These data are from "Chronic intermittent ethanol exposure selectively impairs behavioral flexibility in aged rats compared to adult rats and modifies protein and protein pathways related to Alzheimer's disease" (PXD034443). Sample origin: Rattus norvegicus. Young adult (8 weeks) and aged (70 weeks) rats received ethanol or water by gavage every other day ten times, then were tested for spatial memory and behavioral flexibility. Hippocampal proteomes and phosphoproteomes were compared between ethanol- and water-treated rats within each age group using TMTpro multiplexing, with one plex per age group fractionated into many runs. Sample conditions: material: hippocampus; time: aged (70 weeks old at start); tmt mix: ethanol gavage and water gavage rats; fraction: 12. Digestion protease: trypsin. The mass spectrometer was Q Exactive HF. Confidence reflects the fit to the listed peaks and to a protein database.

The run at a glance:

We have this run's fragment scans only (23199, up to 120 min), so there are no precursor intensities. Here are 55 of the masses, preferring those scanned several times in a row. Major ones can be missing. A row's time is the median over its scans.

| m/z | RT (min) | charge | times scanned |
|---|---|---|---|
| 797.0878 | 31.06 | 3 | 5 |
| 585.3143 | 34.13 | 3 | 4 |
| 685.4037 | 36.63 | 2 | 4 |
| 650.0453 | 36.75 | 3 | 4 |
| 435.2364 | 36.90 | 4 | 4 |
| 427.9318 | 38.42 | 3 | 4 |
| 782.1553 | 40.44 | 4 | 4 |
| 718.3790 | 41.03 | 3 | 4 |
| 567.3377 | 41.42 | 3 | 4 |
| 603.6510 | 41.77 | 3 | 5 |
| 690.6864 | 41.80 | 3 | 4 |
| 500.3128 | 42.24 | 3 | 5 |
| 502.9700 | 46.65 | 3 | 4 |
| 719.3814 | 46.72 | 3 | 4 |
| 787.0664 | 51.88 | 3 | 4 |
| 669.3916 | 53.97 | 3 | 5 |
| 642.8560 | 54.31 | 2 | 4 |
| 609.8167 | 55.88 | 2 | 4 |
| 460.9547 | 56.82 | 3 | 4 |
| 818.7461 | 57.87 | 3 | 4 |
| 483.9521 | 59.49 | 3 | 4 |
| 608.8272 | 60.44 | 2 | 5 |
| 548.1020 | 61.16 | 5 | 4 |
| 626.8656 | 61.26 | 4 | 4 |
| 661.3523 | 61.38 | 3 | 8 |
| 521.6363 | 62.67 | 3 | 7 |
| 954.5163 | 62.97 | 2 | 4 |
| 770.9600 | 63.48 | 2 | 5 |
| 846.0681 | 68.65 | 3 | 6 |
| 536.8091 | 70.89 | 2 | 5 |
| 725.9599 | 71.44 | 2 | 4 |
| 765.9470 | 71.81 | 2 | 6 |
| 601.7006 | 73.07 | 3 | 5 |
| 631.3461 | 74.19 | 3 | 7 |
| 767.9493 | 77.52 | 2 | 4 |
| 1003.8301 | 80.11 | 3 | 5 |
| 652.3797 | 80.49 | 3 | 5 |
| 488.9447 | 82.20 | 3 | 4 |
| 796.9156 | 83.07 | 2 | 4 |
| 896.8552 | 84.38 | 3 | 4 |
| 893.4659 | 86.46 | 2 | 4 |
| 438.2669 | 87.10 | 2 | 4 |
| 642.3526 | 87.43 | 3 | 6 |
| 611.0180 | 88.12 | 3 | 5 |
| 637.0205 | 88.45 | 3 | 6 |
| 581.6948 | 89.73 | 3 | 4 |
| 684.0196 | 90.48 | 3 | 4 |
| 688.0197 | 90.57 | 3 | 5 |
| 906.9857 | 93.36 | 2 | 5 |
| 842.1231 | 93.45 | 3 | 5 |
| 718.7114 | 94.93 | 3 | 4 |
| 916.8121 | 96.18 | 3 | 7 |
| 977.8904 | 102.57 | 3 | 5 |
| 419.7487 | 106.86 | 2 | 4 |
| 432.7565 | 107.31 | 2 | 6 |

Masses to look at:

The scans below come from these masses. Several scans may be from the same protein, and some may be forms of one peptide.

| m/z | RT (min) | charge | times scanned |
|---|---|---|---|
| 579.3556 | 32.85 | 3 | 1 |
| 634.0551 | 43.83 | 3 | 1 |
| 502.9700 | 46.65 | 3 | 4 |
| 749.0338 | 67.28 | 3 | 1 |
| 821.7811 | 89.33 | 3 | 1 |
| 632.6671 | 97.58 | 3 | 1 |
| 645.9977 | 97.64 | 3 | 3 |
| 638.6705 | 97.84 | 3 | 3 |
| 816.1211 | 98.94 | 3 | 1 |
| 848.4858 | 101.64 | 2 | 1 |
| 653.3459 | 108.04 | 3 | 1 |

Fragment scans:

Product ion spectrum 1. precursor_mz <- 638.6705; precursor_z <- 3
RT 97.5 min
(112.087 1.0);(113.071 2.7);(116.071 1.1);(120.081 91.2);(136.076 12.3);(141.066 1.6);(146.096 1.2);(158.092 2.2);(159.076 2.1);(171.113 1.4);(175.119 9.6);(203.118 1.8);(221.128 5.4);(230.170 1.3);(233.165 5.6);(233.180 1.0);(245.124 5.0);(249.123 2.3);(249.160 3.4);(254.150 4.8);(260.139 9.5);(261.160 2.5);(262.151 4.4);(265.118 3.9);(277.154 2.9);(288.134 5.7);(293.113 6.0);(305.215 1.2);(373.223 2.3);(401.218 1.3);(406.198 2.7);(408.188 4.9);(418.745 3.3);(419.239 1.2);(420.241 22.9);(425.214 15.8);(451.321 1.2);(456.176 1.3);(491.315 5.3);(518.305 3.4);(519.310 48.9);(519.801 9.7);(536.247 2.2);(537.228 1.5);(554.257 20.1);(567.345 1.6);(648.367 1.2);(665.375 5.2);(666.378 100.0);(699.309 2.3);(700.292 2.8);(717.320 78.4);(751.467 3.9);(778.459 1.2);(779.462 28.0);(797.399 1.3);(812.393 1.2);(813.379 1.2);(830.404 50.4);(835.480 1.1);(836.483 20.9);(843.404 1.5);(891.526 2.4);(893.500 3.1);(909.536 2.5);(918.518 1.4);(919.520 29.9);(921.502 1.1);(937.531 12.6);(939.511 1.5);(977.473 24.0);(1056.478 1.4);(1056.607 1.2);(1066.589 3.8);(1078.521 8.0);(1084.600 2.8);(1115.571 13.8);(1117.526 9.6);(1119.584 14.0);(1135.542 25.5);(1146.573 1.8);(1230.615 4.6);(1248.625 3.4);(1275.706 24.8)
Best hit: (tmtpro)-DVFLGTFLYEYSR
Reliability: near certain
Annotation: 175.12 (y1), 262.15 (y2), 425.21 (y3), 554.26 (y4), 717.32 (y5), 830.40 (y6), 977.47 (y7), 1078.52 (y8), 1135.54 (y9), 1248.63 (y10), 420.24 (b1), 519.31 (b2), 666.38 (b3), 779.46 (b4), 836.48 (b5), 937.53 (b6), 1084.60 (b7), 158.09 (y1-NH3), 245.12 (y2-NH3), 408.19 (y3-NH3), 536.25 (y4-H2O), 537.23 (y4-NH3), 699.31 (y5-H2O), 700.29 (y5-NH3), 812.39 (y6-H2O), 813.38 (y6-NH3), 1117.53 (y9-H2O), 1230.62 (y10-H2O), 648.37 (b3-H2O), 919.52 (b6-H2O), 1066.59 (b7-H2O), 491.32 (a2), 751.47 (a4), 909.54 (a6), 1056.61 (a7), 141.07 (int(GT-H2O)), 159.08 (int(GT)), 171.11 (int(LG)), 221.13 (int(TF-CO)), 233.17 (int(FL-CO)), 249.12 (int(TF)), 249.16 (int(LY-CO)), 261.16 (int(FL)), 265.12 (int(YE-CO)), 277.15 (int(LY)), 293.11 (int(YE)), 406.20 (int(LYE)), 456.18 (int(YEY)), 112.09 (Imm-R-NH3), 120.08 (Imm-F), 136.08 (Imm-Y), 305.22 (intact tag)

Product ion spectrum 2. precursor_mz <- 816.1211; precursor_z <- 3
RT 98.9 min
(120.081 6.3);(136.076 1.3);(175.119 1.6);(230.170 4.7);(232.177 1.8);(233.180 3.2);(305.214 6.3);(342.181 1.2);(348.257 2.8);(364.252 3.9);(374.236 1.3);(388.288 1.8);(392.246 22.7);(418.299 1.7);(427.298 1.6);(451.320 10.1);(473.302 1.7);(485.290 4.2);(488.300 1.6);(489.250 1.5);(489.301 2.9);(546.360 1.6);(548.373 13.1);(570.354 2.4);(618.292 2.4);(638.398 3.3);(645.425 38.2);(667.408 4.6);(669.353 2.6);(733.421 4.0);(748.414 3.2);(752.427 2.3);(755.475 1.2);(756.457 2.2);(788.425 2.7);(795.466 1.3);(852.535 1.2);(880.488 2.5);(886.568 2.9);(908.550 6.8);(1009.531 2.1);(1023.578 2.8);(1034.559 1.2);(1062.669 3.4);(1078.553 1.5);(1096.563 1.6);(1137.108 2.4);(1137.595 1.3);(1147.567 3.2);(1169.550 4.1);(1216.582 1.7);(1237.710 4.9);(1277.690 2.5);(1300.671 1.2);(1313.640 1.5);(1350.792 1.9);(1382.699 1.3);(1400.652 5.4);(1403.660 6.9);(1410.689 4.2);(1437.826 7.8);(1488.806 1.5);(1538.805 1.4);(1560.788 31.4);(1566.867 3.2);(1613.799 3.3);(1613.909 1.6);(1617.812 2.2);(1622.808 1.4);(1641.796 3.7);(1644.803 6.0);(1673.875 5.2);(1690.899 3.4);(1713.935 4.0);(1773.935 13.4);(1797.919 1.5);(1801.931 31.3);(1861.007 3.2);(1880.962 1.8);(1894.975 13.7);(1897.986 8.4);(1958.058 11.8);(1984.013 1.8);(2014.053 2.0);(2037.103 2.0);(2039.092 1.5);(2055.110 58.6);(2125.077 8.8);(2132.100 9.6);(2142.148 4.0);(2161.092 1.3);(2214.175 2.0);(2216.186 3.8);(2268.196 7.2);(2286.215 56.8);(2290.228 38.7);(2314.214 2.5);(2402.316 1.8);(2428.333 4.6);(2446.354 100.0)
Best hit: (tmtpro)-SPPFFESLTLDLQPPK(tmtpro) + a sodium ion in place of a proton (+21.982 Da) (site open)
Reliability: very likely
Annotation: 451.32 (y1), 548.37 (y2), 645.43 (y3), 886.57 (y5), 1023.58 (y6), 1237.71 (y8), 1350.79 (y9), 1437.83 (y10), 1566.87 (y11), 1713.94 (y12), 1861.01 (y13), 1958.06 (y14), 2055.11 (y15), 392.25 (b1), 489.30 (b2), 733.42 (b4), 880.49 (b5), 1009.53 (b6), 1096.56 (b7), 1560.79 (b11), 1673.88 (b12), 1801.93 (b13), 755.48 (y4-H2O), 756.46 (y4-NH3), 2037.10 (y15-H2O), 1078.55 (b7-H2O), 1880.96 (b14-H2O), 364.25 (a1), 1773.94 (a13), 2446.35 (prec), 342.18 (int(PPF)), 489.25 (int(PPFF)), 618.29 (int(PPFFE)), 120.08 (Imm-F), 305.21 (intact tag)

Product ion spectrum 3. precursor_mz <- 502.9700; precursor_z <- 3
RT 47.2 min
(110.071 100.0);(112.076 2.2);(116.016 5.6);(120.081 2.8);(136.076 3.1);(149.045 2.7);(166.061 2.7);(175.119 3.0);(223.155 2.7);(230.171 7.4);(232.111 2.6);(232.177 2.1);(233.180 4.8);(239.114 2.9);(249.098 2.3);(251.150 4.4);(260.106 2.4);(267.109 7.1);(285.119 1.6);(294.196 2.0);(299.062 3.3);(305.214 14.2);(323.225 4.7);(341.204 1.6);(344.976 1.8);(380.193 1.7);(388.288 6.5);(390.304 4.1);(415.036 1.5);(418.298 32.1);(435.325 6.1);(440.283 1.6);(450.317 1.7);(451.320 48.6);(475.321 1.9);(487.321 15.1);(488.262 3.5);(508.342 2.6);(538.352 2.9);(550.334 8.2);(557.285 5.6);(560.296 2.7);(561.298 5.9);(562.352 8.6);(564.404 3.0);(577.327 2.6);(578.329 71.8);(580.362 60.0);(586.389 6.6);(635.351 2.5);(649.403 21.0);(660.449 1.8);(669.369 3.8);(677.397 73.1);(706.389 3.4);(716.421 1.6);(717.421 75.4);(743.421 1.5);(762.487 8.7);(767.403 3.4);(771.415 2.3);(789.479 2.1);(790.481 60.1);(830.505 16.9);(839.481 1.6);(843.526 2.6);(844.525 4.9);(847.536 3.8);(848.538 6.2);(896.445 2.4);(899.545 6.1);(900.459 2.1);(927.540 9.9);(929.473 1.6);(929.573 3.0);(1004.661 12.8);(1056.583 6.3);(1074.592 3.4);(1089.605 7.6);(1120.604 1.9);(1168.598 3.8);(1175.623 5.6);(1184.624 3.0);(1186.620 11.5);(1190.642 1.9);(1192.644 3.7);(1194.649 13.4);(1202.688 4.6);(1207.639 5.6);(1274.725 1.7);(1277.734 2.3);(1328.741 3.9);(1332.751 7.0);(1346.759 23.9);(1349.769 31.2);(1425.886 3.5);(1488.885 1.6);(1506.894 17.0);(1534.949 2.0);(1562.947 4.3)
Best hit: (tmtpro)-LC(cam)VLHEK(tmtpro)
Reliability: near certain
Annotation: 451.32 (y1), 580.36 (y2), 717.42 (y3), 830.51 (y4), 929.57 (y5), 1089.61 (y6), 418.30 (b1), 578.33 (b2), 677.40 (b3), 790.48 (b4), 927.54 (b5), 1056.58 (b6), 562.35 (y2-H2O), 390.30 (a1), 550.33 (a2), 649.40 (a3), 762.49 (a4), 899.55 (a5), 1506.89 (prec), 223.16 (int(LH-CO)), 232.11 (int(C(cam)V-CO)), 239.11 (int(HE-CO)), 249.10 (int(HE-H2O)), 251.15 (int(LH)), 260.11 (int(C(cam)V)), 267.11 (int(HE)), 380.19 (int(LHE)), 110.07 (Imm-H), 305.21 (intact tag)

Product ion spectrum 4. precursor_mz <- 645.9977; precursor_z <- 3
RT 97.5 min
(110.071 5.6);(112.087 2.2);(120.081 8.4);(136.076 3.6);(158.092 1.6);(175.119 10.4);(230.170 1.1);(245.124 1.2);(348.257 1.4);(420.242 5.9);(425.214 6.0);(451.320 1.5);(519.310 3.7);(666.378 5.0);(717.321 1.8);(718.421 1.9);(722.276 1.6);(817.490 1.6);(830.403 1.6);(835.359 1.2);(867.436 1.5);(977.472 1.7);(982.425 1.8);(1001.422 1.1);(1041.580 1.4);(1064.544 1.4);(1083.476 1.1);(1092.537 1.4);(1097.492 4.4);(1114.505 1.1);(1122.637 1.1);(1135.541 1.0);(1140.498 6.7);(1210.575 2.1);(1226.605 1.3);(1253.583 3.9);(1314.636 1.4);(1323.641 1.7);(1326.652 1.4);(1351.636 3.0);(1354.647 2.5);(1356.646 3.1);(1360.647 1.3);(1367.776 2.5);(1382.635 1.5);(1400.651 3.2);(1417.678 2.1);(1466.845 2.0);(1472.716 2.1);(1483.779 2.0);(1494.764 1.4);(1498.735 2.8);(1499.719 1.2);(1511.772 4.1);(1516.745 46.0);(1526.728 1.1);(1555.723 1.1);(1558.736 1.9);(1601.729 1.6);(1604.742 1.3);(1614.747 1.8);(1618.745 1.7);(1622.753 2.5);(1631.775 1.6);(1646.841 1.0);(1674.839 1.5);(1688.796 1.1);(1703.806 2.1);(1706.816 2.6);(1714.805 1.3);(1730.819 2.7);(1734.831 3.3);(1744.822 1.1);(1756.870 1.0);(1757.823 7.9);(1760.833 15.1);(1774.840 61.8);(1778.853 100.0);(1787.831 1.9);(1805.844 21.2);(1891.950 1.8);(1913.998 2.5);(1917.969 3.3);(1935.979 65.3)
Best hit: not identified

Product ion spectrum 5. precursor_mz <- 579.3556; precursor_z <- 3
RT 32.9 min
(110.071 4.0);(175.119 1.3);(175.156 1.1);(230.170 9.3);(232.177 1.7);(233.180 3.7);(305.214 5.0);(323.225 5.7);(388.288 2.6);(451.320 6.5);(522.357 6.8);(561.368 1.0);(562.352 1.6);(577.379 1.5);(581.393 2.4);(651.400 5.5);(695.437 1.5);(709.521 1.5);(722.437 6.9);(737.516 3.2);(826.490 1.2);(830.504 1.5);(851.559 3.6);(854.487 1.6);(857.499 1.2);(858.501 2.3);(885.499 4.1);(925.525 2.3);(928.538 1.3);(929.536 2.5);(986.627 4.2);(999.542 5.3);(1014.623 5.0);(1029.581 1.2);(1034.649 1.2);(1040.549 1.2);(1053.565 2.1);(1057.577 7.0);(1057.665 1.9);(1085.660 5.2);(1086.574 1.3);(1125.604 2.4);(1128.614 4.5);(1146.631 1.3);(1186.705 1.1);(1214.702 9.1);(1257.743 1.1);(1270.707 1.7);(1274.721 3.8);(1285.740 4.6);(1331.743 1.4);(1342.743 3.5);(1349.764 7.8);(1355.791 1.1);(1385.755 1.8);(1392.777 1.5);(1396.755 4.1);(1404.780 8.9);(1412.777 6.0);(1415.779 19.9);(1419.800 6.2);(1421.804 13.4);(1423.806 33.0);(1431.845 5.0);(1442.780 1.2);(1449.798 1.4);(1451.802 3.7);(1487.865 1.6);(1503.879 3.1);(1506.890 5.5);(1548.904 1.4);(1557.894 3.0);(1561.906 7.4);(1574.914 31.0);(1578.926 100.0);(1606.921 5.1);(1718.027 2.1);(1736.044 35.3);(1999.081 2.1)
Best hit: (tmtpro)-K(tmtpro)NYAEAK(tmtpro)
Reliability: near certain
Annotation: 451.32 (y1), 522.36 (y2), 651.40 (y3), 722.44 (y4), 885.50 (y5), 999.54 (y6), 737.52 (b1), 851.56 (b2), 1014.62 (b3), 1085.66 (b4), 1214.70 (b5), 1285.74 (b6), 709.52 (a1), 986.63 (a3), 1057.67 (a4), 1186.71 (a5), 1257.74 (a6), 1736.04 (prec), 305.21 (intact tag)

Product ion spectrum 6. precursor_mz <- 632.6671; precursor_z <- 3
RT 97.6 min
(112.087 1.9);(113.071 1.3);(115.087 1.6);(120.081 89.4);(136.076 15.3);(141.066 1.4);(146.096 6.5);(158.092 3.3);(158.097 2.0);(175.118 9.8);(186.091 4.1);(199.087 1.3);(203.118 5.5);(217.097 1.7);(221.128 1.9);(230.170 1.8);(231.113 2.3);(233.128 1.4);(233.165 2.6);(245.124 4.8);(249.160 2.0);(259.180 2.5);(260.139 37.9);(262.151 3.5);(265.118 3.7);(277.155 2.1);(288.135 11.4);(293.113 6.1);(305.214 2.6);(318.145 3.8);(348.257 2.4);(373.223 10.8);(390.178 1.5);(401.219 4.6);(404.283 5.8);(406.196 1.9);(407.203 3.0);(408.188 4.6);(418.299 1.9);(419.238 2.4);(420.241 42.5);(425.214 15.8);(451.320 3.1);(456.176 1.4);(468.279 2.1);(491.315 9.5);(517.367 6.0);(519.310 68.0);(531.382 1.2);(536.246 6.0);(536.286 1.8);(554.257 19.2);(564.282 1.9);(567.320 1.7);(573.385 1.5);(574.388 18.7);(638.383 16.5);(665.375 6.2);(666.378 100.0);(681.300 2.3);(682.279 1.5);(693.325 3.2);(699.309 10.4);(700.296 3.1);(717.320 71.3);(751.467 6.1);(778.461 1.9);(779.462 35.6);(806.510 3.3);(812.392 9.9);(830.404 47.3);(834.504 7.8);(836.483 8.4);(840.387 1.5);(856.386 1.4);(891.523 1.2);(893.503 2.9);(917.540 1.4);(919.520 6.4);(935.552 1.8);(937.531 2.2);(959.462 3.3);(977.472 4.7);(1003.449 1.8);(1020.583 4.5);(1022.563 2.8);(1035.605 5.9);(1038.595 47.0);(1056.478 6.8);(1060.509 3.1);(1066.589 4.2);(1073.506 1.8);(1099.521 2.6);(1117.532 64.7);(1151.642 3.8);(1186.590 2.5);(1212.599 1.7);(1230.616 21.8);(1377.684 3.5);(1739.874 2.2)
Relative to scan 1, this peptide measures about 18.01 Da lighter. Recurring here: that scan's b5, y1, y2, y3, y4, y5, y6 and y7. Shifted by that mass: that scan's b6 to 919.52, b7 to 1066.59, y8 to 1060.51, y9 to 1117.53, y10 to 1230.62.
Best hit: (tmtpro)-DVFLGT(-h2o)FLYEYSR
Reliability: very likely
Annotation: 175.12 (y1), 262.15 (y2), 425.21 (y3), 554.26 (y4), 717.32 (y5), 830.40 (y6), 977.47 (y7), 1060.51 (y8), 1117.53 (y9), 1230.62 (y10), 1377.68 (y11), 420.24 (b1), 519.31 (b2), 666.38 (b3), 779.46 (b4), 836.48 (b5), 919.52 (b6), 1066.59 (b7), 158.09 (y1-NH3), 245.12 (y2-NH3), 407.20 (y3-H2O), 408.19 (y3-NH3), 536.25 (y4-H2O), 699.31 (y5-H2O), 700.30 (y5-NH3), 812.39 (y6-H2O), 959.46 (y7-H2O), 1099.52 (y9-H2O), 1212.60 (y10-H2O), 491.32 (a2), 638.38 (a3), 751.47 (a4), 891.52 (a6), 1038.60 (a7), 113.07 (int(GT(-h2o)-CO)), 141.07 (int(GT(-h2o))), 203.12 (int(T(-h2o)F-CO)), 231.11 (int(T(-h2o)F)), 249.16 (int(LY-CO)), 265.12 (int(YE-CO)), 277.16 (int(LY)), 288.14 (int(GT(-h2o)F)), 293.11 (int(YE)), 401.22 (int(FLGT(-h2o))), 406.20 (int(LYE)), 456.18 (int(YEY)), 112.09 (Imm-R-NH3), 120.08 (Imm-F), 136.08 (Imm-Y), 305.21 (intact tag)

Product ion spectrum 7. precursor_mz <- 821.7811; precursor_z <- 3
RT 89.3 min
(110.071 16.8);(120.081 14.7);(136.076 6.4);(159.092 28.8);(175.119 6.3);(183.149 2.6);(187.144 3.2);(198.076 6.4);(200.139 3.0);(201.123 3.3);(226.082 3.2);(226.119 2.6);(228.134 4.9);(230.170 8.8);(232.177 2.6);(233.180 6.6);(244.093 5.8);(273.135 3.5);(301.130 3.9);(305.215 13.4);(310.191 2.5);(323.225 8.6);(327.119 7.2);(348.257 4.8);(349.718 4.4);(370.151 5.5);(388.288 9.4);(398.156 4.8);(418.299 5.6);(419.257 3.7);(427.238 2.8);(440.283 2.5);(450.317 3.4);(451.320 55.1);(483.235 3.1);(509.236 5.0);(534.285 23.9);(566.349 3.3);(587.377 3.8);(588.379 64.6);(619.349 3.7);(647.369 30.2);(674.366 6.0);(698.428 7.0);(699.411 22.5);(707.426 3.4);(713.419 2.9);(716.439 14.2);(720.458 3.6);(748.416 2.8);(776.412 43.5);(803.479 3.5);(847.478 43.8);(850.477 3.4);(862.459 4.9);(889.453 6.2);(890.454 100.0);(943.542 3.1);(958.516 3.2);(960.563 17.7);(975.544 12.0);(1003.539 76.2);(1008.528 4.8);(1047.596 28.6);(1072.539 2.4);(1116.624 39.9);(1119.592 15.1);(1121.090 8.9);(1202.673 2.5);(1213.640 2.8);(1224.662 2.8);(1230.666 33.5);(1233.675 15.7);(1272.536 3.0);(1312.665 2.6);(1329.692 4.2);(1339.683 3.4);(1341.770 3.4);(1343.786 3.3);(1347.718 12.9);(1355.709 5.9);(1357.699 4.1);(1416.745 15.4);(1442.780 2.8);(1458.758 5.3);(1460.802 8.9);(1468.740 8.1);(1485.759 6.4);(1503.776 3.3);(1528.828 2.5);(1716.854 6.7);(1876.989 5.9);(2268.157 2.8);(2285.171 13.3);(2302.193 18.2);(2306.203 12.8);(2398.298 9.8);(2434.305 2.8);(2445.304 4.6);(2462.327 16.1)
Best hit: (tmtpro)-NDIENILNWSIMQHK(tmtpro)
Reliability: near certain
Annotation: 451.32 (y1), 588.38 (y2), 716.44 (y3), 847.48 (y4), 960.56 (y5), 1047.60 (y6), 1233.68 (y7), 1347.72 (y8), 674.37 (y8++), 1460.80 (y9), 419.26 (b1), 534.29 (b2), 647.37 (b3), 776.41 (b4), 890.45 (b5), 1003.54 (b6), 1116.62 (b7), 1230.67 (b8), 1416.75 (b9), 1503.78 (b10), 698.43 (y3-H2O), 699.41 (y3-NH3), 943.54 (y5-NH3), 1442.78 (y9-H2O), 1213.64 (b8-NH3), 1485.76 (b10-H2O), 748.42 (a4), 862.46 (a5), 975.54 (a6), 1202.67 (a8), 200.14 (int(NI-CO)), 201.12 (int(SI)), 226.08 (int(EN-H2O)), 228.13 (int(NI)), 244.09 (int(EN)), 273.14 (int(NW-CO)), 301.13 (int(NW)), 110.07 (Imm-H), 159.09 (Imm-W), 305.22 (intact tag)

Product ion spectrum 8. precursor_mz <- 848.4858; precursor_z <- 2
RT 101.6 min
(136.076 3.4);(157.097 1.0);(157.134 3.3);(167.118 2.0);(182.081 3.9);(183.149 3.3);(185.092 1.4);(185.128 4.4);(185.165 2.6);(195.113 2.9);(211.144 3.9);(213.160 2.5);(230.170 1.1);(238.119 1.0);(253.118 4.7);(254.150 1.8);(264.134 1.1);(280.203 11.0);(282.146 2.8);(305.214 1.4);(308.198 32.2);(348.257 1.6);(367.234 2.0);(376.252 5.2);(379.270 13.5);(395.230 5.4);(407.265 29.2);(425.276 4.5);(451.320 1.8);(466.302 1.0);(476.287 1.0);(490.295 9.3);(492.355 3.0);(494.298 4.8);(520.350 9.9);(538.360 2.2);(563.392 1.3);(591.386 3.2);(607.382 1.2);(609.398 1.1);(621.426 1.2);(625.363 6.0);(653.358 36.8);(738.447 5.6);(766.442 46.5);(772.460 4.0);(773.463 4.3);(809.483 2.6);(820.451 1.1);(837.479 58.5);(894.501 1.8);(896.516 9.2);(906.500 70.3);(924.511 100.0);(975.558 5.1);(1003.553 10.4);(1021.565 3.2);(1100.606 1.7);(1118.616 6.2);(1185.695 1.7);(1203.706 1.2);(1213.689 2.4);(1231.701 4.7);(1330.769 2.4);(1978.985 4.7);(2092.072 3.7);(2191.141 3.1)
Best hit: (tmtpro)-ANYLASPPLVIAY
Reliability: near certain
Annotation: 182.08 (y1), 253.12 (y2), 772.46 (y7), 376.25 (b1), 490.30 (b2), 653.36 (b3), 766.44 (b4), 837.48 (b5), 924.51 (b6), 1021.57 (b7), 1118.62 (b8), 1231.70 (b9), 1330.77 (b10), 820.45 (b5-NH3), 906.50 (b6-H2O), 1003.55 (b7-H2O), 1100.61 (b8-H2O), 1213.69 (b9-H2O), 348.26 (a1), 625.36 (a3), 738.45 (a4), 809.48 (a5), 896.52 (a6), 1203.71 (a9), 157.10 (int(SP-CO)), 157.13 (int(LA-CO)), 167.12 (int(PP-CO)), 183.15 (int(PL-CO)), 185.09 (int(SP)), 185.13 (int(LA)), 185.17 (int(LV-CO)), 195.11 (int(PP)), 211.14 (int(PL)), 213.16 (int(LV)), 264.13 (int(SPP-H2O)), 282.15 (int(SPP)), 308.20 (int(PPL)), 395.23 (int(SPPL)), 407.27 (int(PPLV)), 520.35 (int(PPLVI)), 591.39 (int(PPLVIA)), 136.08 (Imm-Y), 305.21 (intact tag)

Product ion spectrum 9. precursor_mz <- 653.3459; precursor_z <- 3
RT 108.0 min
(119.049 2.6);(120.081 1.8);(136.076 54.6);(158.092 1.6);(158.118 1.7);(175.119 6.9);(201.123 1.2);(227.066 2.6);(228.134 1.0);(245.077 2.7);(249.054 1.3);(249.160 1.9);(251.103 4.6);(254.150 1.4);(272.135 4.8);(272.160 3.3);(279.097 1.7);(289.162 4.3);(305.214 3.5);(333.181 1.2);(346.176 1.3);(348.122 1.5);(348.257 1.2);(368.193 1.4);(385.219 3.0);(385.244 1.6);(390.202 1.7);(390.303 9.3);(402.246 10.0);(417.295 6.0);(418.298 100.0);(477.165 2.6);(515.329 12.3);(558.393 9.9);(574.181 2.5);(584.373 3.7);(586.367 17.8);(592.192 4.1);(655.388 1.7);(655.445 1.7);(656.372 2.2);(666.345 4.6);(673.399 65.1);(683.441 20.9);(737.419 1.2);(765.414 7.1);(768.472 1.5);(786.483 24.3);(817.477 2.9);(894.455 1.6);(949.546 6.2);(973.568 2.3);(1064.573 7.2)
Best hit: (tmtpro)-LPC(triox)VEDYLSAILNR
Reliability: very likely
Annotation: 175.12 (y1), 289.16 (y2), 402.25 (y3), 515.33 (y4), 586.37 (y5), 673.40 (y6), 786.48 (y7), 949.55 (y8), 1064.57 (y9), 418.30 (b1), 666.35 (b3), 765.41 (b4), 894.46 (b5), 158.09 (y1-NH3), 272.14 (y2-NH3), 385.22 (y3-NH3), 655.39 (y6-H2O), 656.37 (y6-NH3), 768.47 (y7-H2O), 390.30 (a1), 737.42 (a4), 201.12 (int(LS)), 227.07 (int(ED-H2O)), 228.13 (int(LN)), 245.08 (int(ED)), 249.05 (int(PC(triox))), 251.10 (int(DY-CO)), 254.15 (int(LSA-H2O)), 272.16 (int(LSA)), 279.10 (int(DY)), 348.12 (int(PC(triox)V)), 385.24 (int(LSAI)), 477.17 (int(PC(triox)VE)), 592.19 (int(PC(triox)VED)), 136.08 (Imm-Y), 305.21 (intact tag)

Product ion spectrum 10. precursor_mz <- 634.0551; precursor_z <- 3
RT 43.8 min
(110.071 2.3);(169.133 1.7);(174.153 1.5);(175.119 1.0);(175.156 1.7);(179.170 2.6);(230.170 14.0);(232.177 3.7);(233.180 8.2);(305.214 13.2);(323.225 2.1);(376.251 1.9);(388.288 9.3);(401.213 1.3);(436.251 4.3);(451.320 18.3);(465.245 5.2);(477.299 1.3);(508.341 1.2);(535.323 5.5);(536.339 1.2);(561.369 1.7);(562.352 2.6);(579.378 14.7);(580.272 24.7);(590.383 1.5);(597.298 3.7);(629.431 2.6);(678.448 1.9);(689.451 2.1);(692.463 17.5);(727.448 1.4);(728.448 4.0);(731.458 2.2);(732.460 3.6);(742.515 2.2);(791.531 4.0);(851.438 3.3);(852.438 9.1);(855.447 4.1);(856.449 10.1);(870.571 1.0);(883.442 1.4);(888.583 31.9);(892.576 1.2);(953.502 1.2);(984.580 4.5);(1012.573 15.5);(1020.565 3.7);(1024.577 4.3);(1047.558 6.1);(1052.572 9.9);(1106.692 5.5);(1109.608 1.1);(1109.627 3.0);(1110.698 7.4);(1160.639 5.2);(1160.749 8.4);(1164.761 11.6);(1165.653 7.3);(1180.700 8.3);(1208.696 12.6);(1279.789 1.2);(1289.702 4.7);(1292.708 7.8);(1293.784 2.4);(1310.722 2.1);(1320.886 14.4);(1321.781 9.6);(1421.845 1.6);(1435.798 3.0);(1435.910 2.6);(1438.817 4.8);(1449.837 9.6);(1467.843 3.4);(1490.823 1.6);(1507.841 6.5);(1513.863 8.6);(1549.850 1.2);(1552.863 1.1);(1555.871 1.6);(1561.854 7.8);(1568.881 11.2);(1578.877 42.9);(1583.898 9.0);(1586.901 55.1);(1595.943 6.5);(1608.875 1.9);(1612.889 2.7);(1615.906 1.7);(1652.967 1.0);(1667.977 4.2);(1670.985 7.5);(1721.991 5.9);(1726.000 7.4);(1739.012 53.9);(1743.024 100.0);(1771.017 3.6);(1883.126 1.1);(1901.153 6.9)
Best hit: (tmtpro)-C(cam)DK(tmtpro)PVLQK(tmtpro)
Reliability: near certain
Annotation: 451.32 (y1), 579.38 (y2), 692.46 (y3), 791.53 (y4), 888.58 (y5), 1320.89 (y6), 1435.91 (y7), 465.25 (b1), 580.27 (b2), 1012.57 (b3), 1109.63 (b4), 1208.70 (b5), 1321.78 (b6), 1449.84 (b7), 561.37 (y2-H2O), 562.35 (y2-NH3), 984.58 (a3), 1180.70 (a5), 1293.78 (a6), 1421.85 (a7), 629.43 (int(K(tmtpro)PV)), 742.52 (int(K(tmtpro)PVL)), 305.21 (intact tag)

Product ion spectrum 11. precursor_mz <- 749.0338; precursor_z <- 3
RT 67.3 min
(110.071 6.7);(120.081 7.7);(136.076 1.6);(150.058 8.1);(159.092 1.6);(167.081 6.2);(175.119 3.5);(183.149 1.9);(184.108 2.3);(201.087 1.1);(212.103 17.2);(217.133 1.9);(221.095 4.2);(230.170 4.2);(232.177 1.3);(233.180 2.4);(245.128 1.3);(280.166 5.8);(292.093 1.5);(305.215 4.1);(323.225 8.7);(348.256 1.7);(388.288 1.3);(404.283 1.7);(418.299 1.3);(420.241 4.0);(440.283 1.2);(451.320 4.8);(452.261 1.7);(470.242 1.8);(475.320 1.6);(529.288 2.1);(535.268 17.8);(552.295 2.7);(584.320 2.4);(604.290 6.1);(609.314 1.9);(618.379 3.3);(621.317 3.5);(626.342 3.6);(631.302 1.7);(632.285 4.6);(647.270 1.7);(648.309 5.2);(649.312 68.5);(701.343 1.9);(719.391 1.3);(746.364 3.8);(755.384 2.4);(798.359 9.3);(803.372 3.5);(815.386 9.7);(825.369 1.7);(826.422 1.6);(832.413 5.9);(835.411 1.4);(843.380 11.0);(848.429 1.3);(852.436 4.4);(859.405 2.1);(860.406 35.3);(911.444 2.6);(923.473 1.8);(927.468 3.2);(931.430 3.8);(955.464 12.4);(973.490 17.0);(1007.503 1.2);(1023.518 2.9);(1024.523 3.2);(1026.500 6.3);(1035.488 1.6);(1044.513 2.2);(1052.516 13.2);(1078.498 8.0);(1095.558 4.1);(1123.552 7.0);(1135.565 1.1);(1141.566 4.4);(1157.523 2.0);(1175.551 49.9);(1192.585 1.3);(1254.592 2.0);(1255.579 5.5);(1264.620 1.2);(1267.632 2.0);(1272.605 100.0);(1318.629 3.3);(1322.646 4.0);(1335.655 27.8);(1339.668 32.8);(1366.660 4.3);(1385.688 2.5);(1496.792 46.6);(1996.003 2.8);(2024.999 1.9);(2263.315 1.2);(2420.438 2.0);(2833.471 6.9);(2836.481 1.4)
Best hit: (tmtpro)-DDNPNLPPFQRPEAEAM
Reliability: near certain
Annotation: 150.06 (y1), 221.10 (y2), 647.27 (y6), 803.37 (y7), 931.43 (y8), 1078.50 (y9), 1175.55 (y10), 1272.61 (y11), 1385.69 (y12), 420.24 (b1), 535.27 (b2), 649.31 (b3), 746.36 (b4), 860.41 (b5), 973.49 (b6), 2025.00 (b15), 1254.59 (y11-H2O), 1255.58 (y11-NH3), 631.30 (b3-H2O), 632.29 (b3-NH3), 843.38 (b5-NH3), 621.32 (a3), 832.41 (a5), 184.11 (int(NP-CO)), 201.09 (int(EA)), 212.10 (int(NP)), 217.13 (int(PF-CO)), 245.13 (int(PF)), 470.24 (int(PPFQ)), 529.29 (int(PFQR)), 626.34 (int(PPFQR)), 755.38 (int(PFQRPE)), 120.08 (Imm-F), 305.22 (intact tag)

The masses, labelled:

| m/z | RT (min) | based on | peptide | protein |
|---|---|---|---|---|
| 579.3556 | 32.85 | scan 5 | (tmtpro)-K(tmtpro)NYAEAK(tmtpro) | Alb |
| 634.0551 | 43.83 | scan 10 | (tmtpro)-C(cam)DK(tmtpro)PVLQK(tmtpro) | Alb |
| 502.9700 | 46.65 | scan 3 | (tmtpro)-LC(cam)VLHEK(tmtpro) | Alb |
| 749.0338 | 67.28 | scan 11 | (tmtpro)-DDNPNLPPFQRPEAEAM | Alb |
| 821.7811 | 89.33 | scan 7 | (tmtpro)-NDIENILNWSIMQHK(tmtpro) | Aco1 |
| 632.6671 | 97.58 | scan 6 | (tmtpro)-DVFLGT(-h2o)FLYEYSR | Alb |
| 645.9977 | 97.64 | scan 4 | no label | - |
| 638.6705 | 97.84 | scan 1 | (tmtpro)-DVFLGTFLYEYSR | Alb |
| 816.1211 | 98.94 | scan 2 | (tmtpro)-SPPFFESLTLDLQPPK(tmtpro) with a sodium ion in place of a proton (+21.982 Da) (unlocalised) | Aco1 |
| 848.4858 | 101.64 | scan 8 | (tmtpro)-ANYLASPPLVIAY | Aco1 |
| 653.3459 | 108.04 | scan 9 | (tmtpro)-LPC(triox)VEDYLSAILNR | Alb |

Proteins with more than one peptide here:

- Scans 1, 3, 5, 6, 9, 10 and 11: 6 peptides of Albumin (Alb, P02770). These scans cover residues 131-147, 303-310, 341-360 and 470-490 of its 608 residues.
- Scans 2, 7 and 8: 3 peptides of Cytoplasmic aconitate hydratase (Aco1, Q63270). These scans cover residues 58-72, 548-560 and 645-660 of its 889 residues.